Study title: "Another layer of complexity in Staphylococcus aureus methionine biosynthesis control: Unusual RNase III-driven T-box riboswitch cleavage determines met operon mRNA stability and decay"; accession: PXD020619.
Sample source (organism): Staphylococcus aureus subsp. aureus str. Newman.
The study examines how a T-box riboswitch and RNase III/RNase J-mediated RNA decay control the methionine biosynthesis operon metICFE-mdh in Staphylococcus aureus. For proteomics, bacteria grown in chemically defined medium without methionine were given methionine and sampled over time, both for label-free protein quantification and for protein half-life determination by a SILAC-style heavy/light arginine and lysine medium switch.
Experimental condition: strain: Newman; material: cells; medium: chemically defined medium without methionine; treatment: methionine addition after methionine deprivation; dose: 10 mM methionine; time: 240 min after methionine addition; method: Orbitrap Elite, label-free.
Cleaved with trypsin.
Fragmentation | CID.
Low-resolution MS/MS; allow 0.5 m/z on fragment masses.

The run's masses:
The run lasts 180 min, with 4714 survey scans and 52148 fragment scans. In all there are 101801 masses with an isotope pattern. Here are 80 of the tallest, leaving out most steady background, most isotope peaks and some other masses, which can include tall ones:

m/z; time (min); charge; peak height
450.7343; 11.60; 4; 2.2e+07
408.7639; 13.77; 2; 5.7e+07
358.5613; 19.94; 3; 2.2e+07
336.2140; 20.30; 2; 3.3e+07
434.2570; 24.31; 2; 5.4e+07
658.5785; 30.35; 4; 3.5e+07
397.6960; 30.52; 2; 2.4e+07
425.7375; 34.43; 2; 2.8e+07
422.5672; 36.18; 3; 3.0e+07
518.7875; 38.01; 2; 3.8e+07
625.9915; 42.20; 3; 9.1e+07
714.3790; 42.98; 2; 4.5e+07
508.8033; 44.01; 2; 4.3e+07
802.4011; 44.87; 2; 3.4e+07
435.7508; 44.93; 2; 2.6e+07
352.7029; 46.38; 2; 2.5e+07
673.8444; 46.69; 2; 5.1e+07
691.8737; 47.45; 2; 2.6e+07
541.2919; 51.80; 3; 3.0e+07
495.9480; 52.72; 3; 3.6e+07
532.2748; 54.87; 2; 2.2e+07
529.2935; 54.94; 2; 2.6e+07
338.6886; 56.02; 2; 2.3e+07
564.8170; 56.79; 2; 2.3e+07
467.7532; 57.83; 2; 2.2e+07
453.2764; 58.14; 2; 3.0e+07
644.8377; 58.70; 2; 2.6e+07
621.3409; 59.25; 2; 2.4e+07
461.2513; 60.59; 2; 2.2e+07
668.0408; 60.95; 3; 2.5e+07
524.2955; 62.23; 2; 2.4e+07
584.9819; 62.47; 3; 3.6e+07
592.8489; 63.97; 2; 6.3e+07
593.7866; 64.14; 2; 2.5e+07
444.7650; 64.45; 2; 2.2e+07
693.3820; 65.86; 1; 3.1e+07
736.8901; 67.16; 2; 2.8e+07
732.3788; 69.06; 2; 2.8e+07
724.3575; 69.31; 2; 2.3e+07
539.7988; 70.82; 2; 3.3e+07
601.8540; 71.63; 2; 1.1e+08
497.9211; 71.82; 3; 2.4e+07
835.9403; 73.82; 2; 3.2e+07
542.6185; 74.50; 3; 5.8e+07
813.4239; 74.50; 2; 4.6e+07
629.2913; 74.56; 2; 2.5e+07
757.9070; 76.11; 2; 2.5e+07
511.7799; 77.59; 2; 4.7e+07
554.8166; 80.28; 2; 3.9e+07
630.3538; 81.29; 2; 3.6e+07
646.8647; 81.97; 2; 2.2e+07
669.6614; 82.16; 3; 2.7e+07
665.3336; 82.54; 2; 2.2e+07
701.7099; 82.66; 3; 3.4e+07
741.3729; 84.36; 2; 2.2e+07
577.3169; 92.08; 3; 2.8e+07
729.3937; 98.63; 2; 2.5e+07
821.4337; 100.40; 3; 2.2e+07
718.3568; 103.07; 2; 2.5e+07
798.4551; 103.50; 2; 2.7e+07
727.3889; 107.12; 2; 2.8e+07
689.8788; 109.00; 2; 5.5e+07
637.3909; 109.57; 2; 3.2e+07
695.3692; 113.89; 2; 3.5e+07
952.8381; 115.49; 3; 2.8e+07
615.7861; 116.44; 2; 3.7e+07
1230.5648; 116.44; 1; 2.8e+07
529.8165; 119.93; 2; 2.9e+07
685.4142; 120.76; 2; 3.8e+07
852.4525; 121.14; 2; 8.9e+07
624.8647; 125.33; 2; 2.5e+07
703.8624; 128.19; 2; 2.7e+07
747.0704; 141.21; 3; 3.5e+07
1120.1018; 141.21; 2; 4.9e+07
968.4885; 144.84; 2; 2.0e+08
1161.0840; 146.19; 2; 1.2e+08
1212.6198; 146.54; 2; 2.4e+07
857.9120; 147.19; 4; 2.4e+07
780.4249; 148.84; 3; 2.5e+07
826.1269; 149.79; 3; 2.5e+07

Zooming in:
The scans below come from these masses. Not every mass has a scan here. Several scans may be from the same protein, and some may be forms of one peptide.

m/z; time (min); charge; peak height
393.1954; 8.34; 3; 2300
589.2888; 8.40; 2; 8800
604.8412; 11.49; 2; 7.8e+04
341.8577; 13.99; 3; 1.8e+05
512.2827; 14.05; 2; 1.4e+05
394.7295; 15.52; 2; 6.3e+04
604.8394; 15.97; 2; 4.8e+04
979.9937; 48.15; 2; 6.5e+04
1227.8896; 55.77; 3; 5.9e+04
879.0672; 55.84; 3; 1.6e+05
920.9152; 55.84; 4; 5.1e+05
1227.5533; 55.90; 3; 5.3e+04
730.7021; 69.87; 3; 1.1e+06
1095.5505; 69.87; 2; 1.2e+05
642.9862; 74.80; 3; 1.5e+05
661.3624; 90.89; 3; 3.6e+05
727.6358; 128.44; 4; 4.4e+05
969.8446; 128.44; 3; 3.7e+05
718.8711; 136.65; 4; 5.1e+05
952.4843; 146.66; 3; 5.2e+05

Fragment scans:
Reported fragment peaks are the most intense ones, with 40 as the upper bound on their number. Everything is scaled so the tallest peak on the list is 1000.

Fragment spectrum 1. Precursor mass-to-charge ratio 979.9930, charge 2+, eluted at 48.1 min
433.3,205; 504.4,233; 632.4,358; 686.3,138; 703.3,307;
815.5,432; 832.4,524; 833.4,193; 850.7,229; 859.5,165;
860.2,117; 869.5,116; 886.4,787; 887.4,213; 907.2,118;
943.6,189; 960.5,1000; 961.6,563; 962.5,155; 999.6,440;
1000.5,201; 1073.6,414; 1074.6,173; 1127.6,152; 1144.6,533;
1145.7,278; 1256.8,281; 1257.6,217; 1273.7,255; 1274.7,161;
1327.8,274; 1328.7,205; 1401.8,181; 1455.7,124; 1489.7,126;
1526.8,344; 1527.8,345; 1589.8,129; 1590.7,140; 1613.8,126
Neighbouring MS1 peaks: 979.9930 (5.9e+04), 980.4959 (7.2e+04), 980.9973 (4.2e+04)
Peptide call: (cam)-AIQTSQEAIQEAQASQAK [70%]
From: Uncharacterized protein SAV0385 (SAV0385, P60854), if the peptide is right
Annotated peaks:
* 433.3 = y4+
* 504.4 = y5+
* 632.4 = y6+
* 703.3 = y7+
* 832.4 = y8+
* 960.5 = y9+
* 1073.6 = y10+
* 1144.6 = y11+
* 1273.7 = y12+
* 1401.8 = y13+
* 1589.8 = y15+
* 859.5 = y16++
* 686.3 = b6+
* 815.5 = b7+
* 886.4 = b8+
* 999.6 = b9+
* 1127.6 = b10+
* 1256.8 = b11+
* 1327.8 = b12+
* 1455.7 = b13+
* 1526.8 = b14+
* 1613.8 = b15+
* 943.6 = y9-NH3+
* 907.2 = y17-H2O++
* 869.5 = b8-NH3+
* 833.4 = y8+ 13C
* 887.4 = b8+ 13C
* 961.6 = y9+ 13C
* 1000.5 = b9+ 13C
* 1074.6 = y10+ 13C
* 1145.7 = y11+ 13C
* 1257.6 = b11+ 13C
* 1274.7 = y12+ 13C
* 1328.7 = b12+ 13C
* 1527.8 = b14+ 13C
* 1590.7 = y15+ 13C

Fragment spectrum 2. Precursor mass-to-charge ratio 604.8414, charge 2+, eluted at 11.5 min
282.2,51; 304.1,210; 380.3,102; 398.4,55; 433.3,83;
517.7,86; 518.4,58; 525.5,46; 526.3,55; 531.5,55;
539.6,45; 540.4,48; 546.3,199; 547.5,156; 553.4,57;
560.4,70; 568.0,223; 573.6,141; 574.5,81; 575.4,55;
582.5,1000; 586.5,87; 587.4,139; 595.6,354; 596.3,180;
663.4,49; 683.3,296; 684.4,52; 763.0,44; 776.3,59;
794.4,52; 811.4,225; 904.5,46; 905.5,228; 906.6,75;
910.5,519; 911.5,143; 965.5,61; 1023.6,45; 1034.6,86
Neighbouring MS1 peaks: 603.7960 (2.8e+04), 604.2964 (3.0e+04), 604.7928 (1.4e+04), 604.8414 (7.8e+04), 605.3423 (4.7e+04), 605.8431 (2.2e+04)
Peptide call: (cam)-KIVQHLEER [45%]; else K(cam)IVQHLEER [25%]
From: Uncharacterized protein SAV0385 (SAV0385, P60854), if the peptide is right
Annotated peaks for the first candidate:
* 304.1 = y2+
* 433.3 = y3+
* 546.3 = y4+
* 683.3 = y5+
* 811.4 = y6+
* 910.5 = y7+
* 1023.6 = y8+
* 398.4 = b3+
* 526.3 = b4+
* 663.4 = b5+
* 905.5 = b7+
* 1034.6 = b8+
* 794.4 = y6-NH3+
* 282.2 = b2-NH3+
* 380.3 = b3-H2O+
* 595.6 = parent-H2O++
* 684.4 = y5+ 13C
* 906.6 = b7+ 13C
* 911.5 = y7+ 13C

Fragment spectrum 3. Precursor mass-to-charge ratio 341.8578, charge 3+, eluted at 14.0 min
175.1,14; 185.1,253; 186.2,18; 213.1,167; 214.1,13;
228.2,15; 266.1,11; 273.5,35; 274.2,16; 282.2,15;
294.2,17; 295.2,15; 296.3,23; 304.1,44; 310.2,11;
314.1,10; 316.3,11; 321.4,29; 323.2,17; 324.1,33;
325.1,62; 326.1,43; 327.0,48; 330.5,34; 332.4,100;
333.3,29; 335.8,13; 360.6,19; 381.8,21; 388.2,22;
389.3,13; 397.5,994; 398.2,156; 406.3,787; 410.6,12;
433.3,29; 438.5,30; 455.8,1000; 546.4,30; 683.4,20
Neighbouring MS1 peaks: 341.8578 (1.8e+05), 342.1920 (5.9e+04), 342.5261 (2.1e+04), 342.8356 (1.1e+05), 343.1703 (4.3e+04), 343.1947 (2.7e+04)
Peptide call: IVQHLEER [99%]
From: Uncharacterized protein SAV0385 (SAV0385, P60854)
Annotated peaks:
* 304.1 = y2+
* 433.3 = y3+
* 546.4 = y4+
* 683.4 = y5+
* 406.3 = y6++
* 455.8 = y7++
* 213.1 = b2+
* 296.3 = b5++
* 397.5 = y6-H2O++
* 398.2 = y6-NH3++
* 185.1 = a2+

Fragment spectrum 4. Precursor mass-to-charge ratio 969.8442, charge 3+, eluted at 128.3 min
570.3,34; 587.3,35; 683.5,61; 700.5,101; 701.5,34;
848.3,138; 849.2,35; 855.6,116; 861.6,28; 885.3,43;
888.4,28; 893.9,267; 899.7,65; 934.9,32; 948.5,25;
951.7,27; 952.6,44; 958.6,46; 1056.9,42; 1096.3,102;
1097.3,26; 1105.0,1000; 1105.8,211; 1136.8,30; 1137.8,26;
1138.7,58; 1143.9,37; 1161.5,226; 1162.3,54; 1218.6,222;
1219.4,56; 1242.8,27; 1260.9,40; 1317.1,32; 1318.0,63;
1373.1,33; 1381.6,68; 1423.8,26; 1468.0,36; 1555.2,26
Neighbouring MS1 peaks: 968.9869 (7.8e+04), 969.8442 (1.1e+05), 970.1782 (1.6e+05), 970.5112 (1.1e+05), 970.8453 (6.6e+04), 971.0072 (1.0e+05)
Peptide call: NDDKNLPTNQNVAQLVEDLRLEIQK [99%]
From: Uncharacterized protein SAV0385 (SAV0385, P60854)
Annotated peaks:
* 899.7 = y7+
* 1143.9 = y9+
* 1242.8 = y10+
* 1555.2 = y13+
* 1105.0 = y19++
* 1161.5 = y20++
* 1218.6 = y21++
* 855.6 = y22+++
* 893.9 = y23+++
* 587.3 = b5+
* 700.5 = b6+
* 1260.9 = b22++
* 1381.6 = b24++
* 570.3 = b5-NH3+
* 683.5 = b6-NH3+
* 701.5 = b6+ 13C

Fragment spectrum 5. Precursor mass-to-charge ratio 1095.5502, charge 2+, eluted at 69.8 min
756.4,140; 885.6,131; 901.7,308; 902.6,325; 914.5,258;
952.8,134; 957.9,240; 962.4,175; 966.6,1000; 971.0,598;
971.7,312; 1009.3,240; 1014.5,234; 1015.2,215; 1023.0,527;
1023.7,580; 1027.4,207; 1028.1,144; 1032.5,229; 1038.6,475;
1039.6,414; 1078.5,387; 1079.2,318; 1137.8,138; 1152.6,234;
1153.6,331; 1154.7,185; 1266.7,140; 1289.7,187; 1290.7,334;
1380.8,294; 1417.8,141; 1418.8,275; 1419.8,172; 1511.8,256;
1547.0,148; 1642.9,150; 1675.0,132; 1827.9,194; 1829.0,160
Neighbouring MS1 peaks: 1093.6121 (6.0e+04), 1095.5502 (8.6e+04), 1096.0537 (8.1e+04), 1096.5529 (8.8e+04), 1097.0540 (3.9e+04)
Peptide call: HLLGQMMNQVHQQQQELK [90%]
From: Uncharacterized protein SAV0385 (SAV0385, P60854)
Annotated peaks:
* 1038.6 = y8+
* 1137.8 = y9+
* 885.6 = y14++
* 971.0 = y16++
* 1027.4 = y17++
* 1152.6 = b10+
* 1289.7 = b11+
* 1417.8 = b12+
* 901.7 = y7+ or b15++

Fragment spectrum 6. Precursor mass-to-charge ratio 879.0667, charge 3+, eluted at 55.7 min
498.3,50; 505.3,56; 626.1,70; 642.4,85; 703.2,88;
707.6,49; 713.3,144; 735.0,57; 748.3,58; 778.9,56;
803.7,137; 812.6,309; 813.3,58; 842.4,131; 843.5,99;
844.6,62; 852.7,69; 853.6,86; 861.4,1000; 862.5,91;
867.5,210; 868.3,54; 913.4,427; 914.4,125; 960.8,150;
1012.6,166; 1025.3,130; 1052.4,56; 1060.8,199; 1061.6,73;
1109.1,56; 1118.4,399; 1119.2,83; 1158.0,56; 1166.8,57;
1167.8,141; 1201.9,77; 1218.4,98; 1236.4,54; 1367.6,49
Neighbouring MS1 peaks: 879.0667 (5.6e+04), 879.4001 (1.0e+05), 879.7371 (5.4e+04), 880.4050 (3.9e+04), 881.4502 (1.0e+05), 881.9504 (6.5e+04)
Peptide call: EATVDAEAQHDAEQQVAEAHAEASK [99%]
From: a variant or close relative of Uncharacterized protein SAV0385 (SAV0385, P60854)
Annotated peaks:
* 505.3 = y5+
* 642.4 = y6+
* 713.3 = y7+
* 842.4 = y8+
* 913.4 = y9+
* 1012.6 = y10+
* 960.8 = y18++
* 1025.3 = y19++
* 1060.8 = y20++
* 1118.4 = y21++
* 1167.8 = y22++
* 778.9 = y22+++
* 1218.4 = y23++
* 1052.4 = b10+
* 1367.6 = b13+
* 748.3 = b14++
* 812.6 = b15++
* 1109.1 = y21-H2O++
* 498.3 = b5-H2O+
* 803.7 = b15-H2O++
* 914.4 = y9+ 13C

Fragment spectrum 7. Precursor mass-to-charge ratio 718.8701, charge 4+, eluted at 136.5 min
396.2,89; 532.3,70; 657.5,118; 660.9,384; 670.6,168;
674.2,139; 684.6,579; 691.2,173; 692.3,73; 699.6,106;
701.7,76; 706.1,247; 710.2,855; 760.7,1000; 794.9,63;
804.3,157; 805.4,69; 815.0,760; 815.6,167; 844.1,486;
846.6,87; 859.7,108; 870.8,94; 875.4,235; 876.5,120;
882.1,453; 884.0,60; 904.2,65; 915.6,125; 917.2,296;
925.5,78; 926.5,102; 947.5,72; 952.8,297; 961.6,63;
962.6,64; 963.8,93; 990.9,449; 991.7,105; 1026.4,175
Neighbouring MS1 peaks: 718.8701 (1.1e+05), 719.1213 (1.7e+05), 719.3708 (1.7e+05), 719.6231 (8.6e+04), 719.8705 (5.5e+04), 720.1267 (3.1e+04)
Peptide call: QTNSYDLAFDELEKEKDFLQVIVK [99%]
From: Uncharacterized protein SAV0385 (SAV0385, P60854)
Annotated peaks:
* 846.6 = y7+
* 961.6 = y8+
* 674.2 = y11++
* 794.9 = y13++
* 859.7 = y14++
* 917.2 = y15++
* 990.9 = y16++
* 660.9 = y16+++
* 1026.4 = y17++
* 684.6 = y17+++
* 760.7 = y19+++
* 815.0 = y20+++
* 844.1 = y21+++
* 882.1 = y22+++
* 915.6 = y23+++
* 691.2 = b6-H2O+
* 804.3 = b7-H2O+
* 875.4 = b8-H2O+
* 947.5 = b16-H2O++
* 699.6 = y6+ or b12++
* 876.5 = b8-H2O+ 13C

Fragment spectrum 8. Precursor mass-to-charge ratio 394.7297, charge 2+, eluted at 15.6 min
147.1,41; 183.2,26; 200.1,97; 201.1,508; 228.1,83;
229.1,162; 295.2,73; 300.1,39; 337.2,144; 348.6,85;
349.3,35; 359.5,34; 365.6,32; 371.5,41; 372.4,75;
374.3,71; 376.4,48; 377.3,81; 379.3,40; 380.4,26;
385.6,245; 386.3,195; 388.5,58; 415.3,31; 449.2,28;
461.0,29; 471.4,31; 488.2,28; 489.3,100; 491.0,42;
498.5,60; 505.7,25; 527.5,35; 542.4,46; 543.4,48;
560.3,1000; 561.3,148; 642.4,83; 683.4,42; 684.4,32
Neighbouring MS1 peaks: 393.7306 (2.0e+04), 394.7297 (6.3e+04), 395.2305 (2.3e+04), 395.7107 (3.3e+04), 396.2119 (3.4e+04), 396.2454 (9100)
Peptide call: DIADKVK [95%]
From: Uncharacterized protein SAV0385 (SAV0385, P60854)
Annotated peaks:
* 147.1 = y1+
* 374.3 = y3+
* 489.3 = y4+
* 560.3 = y5+
* 337.2 = y6++
* 229.1 = b2+
* 300.1 = b3+
* 415.3 = b4+
* 642.4 = b6+
* 228.1 = y2-H2O+
* 542.4 = y5-H2O+
* 201.1 = a2+
* 385.6 = parent-H2O++
* 561.3 = y5+ 13C

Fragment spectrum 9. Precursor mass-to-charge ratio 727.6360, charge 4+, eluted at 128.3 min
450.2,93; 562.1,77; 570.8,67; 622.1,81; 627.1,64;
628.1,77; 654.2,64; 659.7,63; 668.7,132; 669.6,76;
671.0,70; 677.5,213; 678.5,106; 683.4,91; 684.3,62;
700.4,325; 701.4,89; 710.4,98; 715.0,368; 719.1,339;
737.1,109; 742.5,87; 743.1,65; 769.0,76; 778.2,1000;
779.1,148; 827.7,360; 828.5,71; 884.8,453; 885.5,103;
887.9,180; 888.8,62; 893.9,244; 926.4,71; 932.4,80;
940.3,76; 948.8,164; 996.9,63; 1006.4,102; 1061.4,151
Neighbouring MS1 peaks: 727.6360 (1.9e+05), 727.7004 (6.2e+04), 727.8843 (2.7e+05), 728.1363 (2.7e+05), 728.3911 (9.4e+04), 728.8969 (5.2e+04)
Peptide call: NDDKNLPTNQNVAQLVEDLRLEIQK [99%]
From: Uncharacterized protein SAV0385 (SAV0385, P60854)
Annotated peaks:
* 622.1 = y10++
* 742.5 = y12++
* 778.2 = y13++
* 827.7 = y14++
* 884.8 = y15++
* 948.8 = y16++
* 671.0 = y17+++
* 737.1 = y19+++
* 893.9 = y23+++
* 700.4 = b6+
* 570.8 = b10++
* 628.1 = b11++
* 677.5 = b12++
* 1061.4 = b19++
* 683.4 = b6-NH3+
* 701.4 = b6+ 13C

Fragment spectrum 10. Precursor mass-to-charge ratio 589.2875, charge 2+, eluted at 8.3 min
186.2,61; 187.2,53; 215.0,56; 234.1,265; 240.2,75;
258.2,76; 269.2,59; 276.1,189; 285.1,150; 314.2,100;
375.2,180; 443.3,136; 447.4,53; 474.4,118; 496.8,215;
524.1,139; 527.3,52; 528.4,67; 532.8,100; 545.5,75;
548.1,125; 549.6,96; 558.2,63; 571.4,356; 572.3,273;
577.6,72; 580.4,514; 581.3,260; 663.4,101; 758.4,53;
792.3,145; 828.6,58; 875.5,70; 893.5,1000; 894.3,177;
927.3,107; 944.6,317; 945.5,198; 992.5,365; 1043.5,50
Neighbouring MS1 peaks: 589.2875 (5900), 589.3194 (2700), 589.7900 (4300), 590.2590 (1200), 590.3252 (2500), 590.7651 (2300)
Peptide call: NAVTEDKADSK [99%]
From: Uncharacterized protein SAV0385 (SAV0385, P60854)
Annotated peaks:
* 234.1 = y2+
* 548.1 = y5+
* 663.4 = y6+
* 792.3 = y7+
* 893.5 = y8+
* 447.4 = y8++
* 992.5 = y9+
* 496.8 = y9++
* 186.2 = b2+
* 285.1 = b3+
* 758.4 = b7+
* 944.6 = b9+
* 875.5 = y8-H2O+
* 927.3 = b9-NH3+
* 580.4 = parent-H2O++
* 894.3 = y8+ 13C
* 945.5 = b9+ 13C

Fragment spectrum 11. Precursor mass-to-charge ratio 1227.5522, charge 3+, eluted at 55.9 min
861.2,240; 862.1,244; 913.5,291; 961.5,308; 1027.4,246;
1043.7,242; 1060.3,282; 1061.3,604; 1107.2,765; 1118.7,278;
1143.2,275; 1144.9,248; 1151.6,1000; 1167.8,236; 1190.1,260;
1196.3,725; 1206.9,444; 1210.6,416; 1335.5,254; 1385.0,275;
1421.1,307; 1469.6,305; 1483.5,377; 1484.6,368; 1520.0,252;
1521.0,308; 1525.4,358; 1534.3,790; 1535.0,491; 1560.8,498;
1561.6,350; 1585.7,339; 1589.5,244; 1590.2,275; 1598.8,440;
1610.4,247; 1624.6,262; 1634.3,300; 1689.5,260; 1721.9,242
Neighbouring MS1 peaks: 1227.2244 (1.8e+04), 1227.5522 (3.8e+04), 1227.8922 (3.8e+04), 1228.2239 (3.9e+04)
Peptide call: NDNAAETSNKEATVDAEAQHDAEQ(deam)QVAEAHAEASK [25%]; else NDNAAETSNKEATVDAEAQHDAEQQ(deam)VAEAHAEASK [25%]; else NDNAAETSNKEATVDAEAQHDAEQQVAEAHAEASK as its M+1 isotope [20%]; else NDNAAETSNKEATVDAEAQ(deam)HDAEQQVAEAHAEASK [5%]
From: a variant or close relative of Uncharacterized protein SAV0385 (SAV0385, P60854), if the peptide is right
Annotated peaks for the first candidate:
* 913.5 = y9+
* 1469.6 = y14+
* 1721.9 = y16+
* 1061.3 = y20++
* 1118.7 = y21++
* 1483.5 = y28++
* 1151.6 = y33+++
* 1560.8 = b15+
* 1206.9 = b23++
* 1335.5 = b25++
* 1385.0 = b26++
* 1520.0 = b29++
* 1027.4 = b10-H2O+
* 1624.6 = b31++ or y31-H2O++

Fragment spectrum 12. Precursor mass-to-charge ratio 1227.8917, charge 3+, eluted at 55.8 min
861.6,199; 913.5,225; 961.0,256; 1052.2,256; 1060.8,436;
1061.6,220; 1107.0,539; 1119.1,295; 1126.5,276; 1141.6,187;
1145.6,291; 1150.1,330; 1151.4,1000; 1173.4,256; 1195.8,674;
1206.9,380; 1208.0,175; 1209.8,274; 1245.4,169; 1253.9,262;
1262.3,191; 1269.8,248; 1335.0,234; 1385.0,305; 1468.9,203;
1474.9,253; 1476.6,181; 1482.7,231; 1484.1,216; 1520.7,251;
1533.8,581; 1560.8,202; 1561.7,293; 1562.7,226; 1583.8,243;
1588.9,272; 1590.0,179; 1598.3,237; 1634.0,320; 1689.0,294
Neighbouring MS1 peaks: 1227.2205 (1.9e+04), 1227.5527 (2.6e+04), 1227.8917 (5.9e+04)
Peptide call: NDNAAETSNKEATVDAEAQ(deam)HDAEQQVAEAHAEASK as its M+1 isotope [35%]; else NDNAAETSNKEATVDAEAQHDAEQQ(deam)VAEAHAEASK as its M+1 isotope [20%]; else NDNAAETSN(deam)KEATVDAEAQHDAEQQVAEAHAEASK as its M+1 isotope [15%]; else NDNAAETSNKEATVDAEAQHDAEQ(deam)QVAEAHAEASK as its M+1 isotope [10%]
From: a variant or close relative of Uncharacterized protein SAV0385 (SAV0385, P60854)
Annotated peaks for the first candidate:
* 913.5 = y9+
* 1468.9 = y14+
* 1583.8 = y15+
* 961.0 = y18++
* 1060.8 = y20++
* 1533.8 = y29++
* 1598.3 = y30++
* 1634.0 = y31++
* 1151.4 = y33+++
* 1245.4 = b12+
* 1560.8 = b15+
* 1107.0 = b21++
* 1206.9 = b23++
* 1335.0 = b25++
* 1385.0 = b26++
* 1588.9 = b30++
* 1689.0 = b32++
* 1126.5 = b32+++
* 1150.1 = b33+++
* 1209.8 = y23-H2O++

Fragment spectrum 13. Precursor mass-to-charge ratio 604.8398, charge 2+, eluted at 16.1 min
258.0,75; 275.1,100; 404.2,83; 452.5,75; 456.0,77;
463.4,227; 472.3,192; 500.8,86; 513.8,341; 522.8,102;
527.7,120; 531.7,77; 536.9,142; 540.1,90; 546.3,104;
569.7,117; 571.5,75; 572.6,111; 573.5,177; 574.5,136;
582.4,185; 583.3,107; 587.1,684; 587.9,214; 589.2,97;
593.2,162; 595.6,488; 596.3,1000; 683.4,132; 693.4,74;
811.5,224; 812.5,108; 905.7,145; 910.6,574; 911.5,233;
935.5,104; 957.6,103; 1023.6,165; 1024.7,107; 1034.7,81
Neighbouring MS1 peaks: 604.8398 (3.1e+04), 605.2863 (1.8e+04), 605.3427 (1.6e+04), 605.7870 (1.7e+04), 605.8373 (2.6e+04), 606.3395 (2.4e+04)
Compared with scan 3, the neutral mass is about 185.11 Da heavier. The peaks in common include scan 3's y4+, y5+ and y7++.
Peptide call: K(cam)IVQHLEER [65%]; else (cam)-KIVQHLEER [20%]
From: Uncharacterized protein SAV0385 (SAV0385, P60854)
Annotated peaks for the first candidate:
* 546.3 = y4+
* 683.4 = y5+
* 811.5 = y6+
* 910.6 = y7+
* 456.0 = y7++
* 1023.6 = y8+
* 905.7 = b7+
* 1034.7 = b8+
* 596.3 = parent-H2O++
* 812.5 = y6+ 13C
* 911.5 = y7+ 13C
* 1024.7 = y8+ 13C

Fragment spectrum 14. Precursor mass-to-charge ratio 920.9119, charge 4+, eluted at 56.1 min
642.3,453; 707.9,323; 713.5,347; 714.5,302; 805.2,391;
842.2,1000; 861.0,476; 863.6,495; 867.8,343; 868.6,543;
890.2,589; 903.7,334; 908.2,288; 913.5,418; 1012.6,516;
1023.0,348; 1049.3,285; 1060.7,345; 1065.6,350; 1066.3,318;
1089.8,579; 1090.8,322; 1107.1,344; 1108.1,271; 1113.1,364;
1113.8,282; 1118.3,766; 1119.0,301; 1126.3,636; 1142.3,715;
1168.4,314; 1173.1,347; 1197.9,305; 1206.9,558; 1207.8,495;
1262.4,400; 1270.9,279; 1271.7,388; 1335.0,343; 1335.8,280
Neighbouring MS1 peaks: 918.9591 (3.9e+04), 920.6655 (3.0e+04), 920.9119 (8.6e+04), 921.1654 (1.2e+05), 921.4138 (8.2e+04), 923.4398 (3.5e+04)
Peptide call: NDN(deam)AAETSNKEATVDAEAQHDAEQQVAEAHAEASK [25%]; else NDNAAETSN(deam)KEATVDAEAQHDAEQQVAEAHAEASK [25%]; else N(deam)DNAAETSNKEATVDAEAQHDAEQQVAEAHAEASK [15%]; else NDNAAETSNKEATVDAEAQ(deam)HDAEQQVAEAHAEASK [10%]
From: a variant or close relative of Uncharacterized protein SAV0385 (SAV0385, P60854), if the peptide is right
Annotated peaks for the first candidate:
* 642.3 = y6+
* 713.5 = y7+
* 842.2 = y8+
* 913.5 = y9+
* 1012.6 = y10+
* 1060.7 = y20++
* 1118.3 = y21++
* 1113.1 = y32+++
* 1049.3 = b20++
* 1107.1 = b21++
* 1206.9 = b23++
* 1270.9 = b24++
* 1335.0 = b25++
* 908.2 = b18-H2O++

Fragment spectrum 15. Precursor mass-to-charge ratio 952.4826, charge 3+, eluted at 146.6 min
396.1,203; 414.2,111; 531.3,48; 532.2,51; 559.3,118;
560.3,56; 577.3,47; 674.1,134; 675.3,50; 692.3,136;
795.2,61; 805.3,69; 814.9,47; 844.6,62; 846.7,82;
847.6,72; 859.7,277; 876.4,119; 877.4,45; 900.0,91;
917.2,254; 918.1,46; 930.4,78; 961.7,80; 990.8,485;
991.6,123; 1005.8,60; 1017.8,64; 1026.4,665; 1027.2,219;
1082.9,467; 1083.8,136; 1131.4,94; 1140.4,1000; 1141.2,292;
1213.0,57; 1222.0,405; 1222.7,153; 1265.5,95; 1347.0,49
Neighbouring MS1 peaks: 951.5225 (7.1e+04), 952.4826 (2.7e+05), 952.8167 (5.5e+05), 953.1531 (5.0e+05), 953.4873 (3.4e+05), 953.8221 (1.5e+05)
Against scan 7, the neutral mass is about 17.03 Da lighter. Recurring here: scan 7's y8+, y11++, y13++, y14++, y15++, y16++, y17++ and y20+++.
Peptide call: (pyro)-QTNSYDLAFDELEKEKDFLQVIVK [99%]
From: Uncharacterized protein SAV0385 (SAV0385, P60854)
Annotated peaks:
* 846.7 = y7+
* 961.7 = y8+
* 1347.0 = y11+
* 674.1 = y11++
* 795.2 = y13++
* 859.7 = y14++
* 917.2 = y15++
* 990.8 = y16++
* 1026.4 = y17++
* 1082.9 = y18++
* 1140.4 = y19++
* 1222.0 = y20++
* 814.9 = y20+++
* 1265.5 = y21++
* 414.2 = b4+
* 577.3 = b5+
* 692.3 = b6+
* 805.3 = b7+
* 876.4 = b8+
* 1005.8 = b17++
* 396.1 = b4-H2O+
* 559.3 = b5-H2O+
* 877.4 = b8+ 13C

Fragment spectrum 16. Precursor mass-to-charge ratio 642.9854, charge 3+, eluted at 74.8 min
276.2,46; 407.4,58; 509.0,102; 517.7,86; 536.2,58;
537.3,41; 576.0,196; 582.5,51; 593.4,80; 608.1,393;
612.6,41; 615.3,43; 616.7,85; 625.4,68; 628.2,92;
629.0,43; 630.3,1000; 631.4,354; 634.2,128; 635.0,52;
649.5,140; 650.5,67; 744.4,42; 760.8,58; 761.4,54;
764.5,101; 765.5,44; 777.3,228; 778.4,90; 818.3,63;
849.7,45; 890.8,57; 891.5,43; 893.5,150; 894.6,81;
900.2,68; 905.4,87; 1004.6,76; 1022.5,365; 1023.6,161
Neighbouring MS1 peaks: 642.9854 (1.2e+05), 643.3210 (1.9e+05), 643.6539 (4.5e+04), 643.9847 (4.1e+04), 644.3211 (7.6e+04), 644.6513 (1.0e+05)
Peptide call: GREATDFKEEDIELFK [99%]
From: Uncharacterized protein SAV0385 (SAV0385, P60854)
Annotated peaks:
* 407.4 = y3+
* 536.2 = y4+
* 764.5 = y6+
* 893.5 = y7+
* 1022.5 = y8+
* 576.0 = y9++
* 630.3 = b6+
* 777.3 = b7+
* 905.4 = b8+
* 517.7 = b9++
* 582.5 = b10++
* 276.2 = y2-H2O+
* 1004.6 = y8-H2O+
* 509.0 = b9-H2O++
* 649.5 = y5+ or y10++
* 631.4 = b6+ 13C
* 765.5 = y6+ 13C
* 778.4 = b7+ 13C
* 894.6 = y7+ 13C
* 1023.6 = y8+ 13C

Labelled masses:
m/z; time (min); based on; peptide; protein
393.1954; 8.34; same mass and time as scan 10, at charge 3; NAVTEDKADSK; SAV0385
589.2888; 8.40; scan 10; NAVTEDKADSK; SAV0385
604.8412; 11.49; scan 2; (cam)-KIVQHLEER (only a guess); SAV0385, if the peptide is right
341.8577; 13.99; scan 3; IVQHLEER; SAV0385
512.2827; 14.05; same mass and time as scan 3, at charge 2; IVQHLEER; SAV0385
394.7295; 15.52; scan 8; DIADKVK; SAV0385
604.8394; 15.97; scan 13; K(cam)IVQHLEER (site uncertain); SAV0385
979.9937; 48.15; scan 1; (cam)-AIQTSQEAIQEAQASQAK (uncertain); SAV0385, if the peptide is right
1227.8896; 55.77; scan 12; NDNAAETSNKEATVDAEAQ(deam)HDAEQQVAEAHAEASK as its M+1 isotope (uncertain); a variant or close relative of SAV0385
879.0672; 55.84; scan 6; EATVDAEAQHDAEQQVAEAHAEASK; a variant or close relative of SAV0385
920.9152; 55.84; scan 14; NDN(deam)AAETSNKEATVDAEAQHDAEQQVAEAHAEASK (only a guess); a variant or close relative of SAV0385, if the peptide is right
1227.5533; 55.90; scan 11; NDNAAETSNKEATVDAEAQHDAEQ(deam)QVAEAHAEASK (only a guess); a variant or close relative of SAV0385, if the peptide is right
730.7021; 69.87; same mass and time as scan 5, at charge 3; HLLGQMMNQVHQQQQELK; SAV0385
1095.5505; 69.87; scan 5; HLLGQMMNQVHQQQQELK; SAV0385
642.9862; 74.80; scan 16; GREATDFKEEDIELFK; SAV0385
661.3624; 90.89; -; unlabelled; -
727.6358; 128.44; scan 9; NDDKNLPTNQNVAQLVEDLRLEIQK; SAV0385
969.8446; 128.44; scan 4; NDDKNLPTNQNVAQLVEDLRLEIQK; SAV0385
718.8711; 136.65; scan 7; QTNSYDLAFDELEKEKDFLQVIVK; SAV0385
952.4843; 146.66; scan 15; (pyro)-QTNSYDLAFDELEKEKDFLQVIVK; SAV0385

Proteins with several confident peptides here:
- Scans 3, 4, 5, 6, 7, 8, 9, 10, 12, 13, 15 and 16: 10 peptides of Uncharacterized protein SAV0385 (SAV0385, P60854) or of its close relatives. Scans 1, 2, 11 and 14 may belong here too.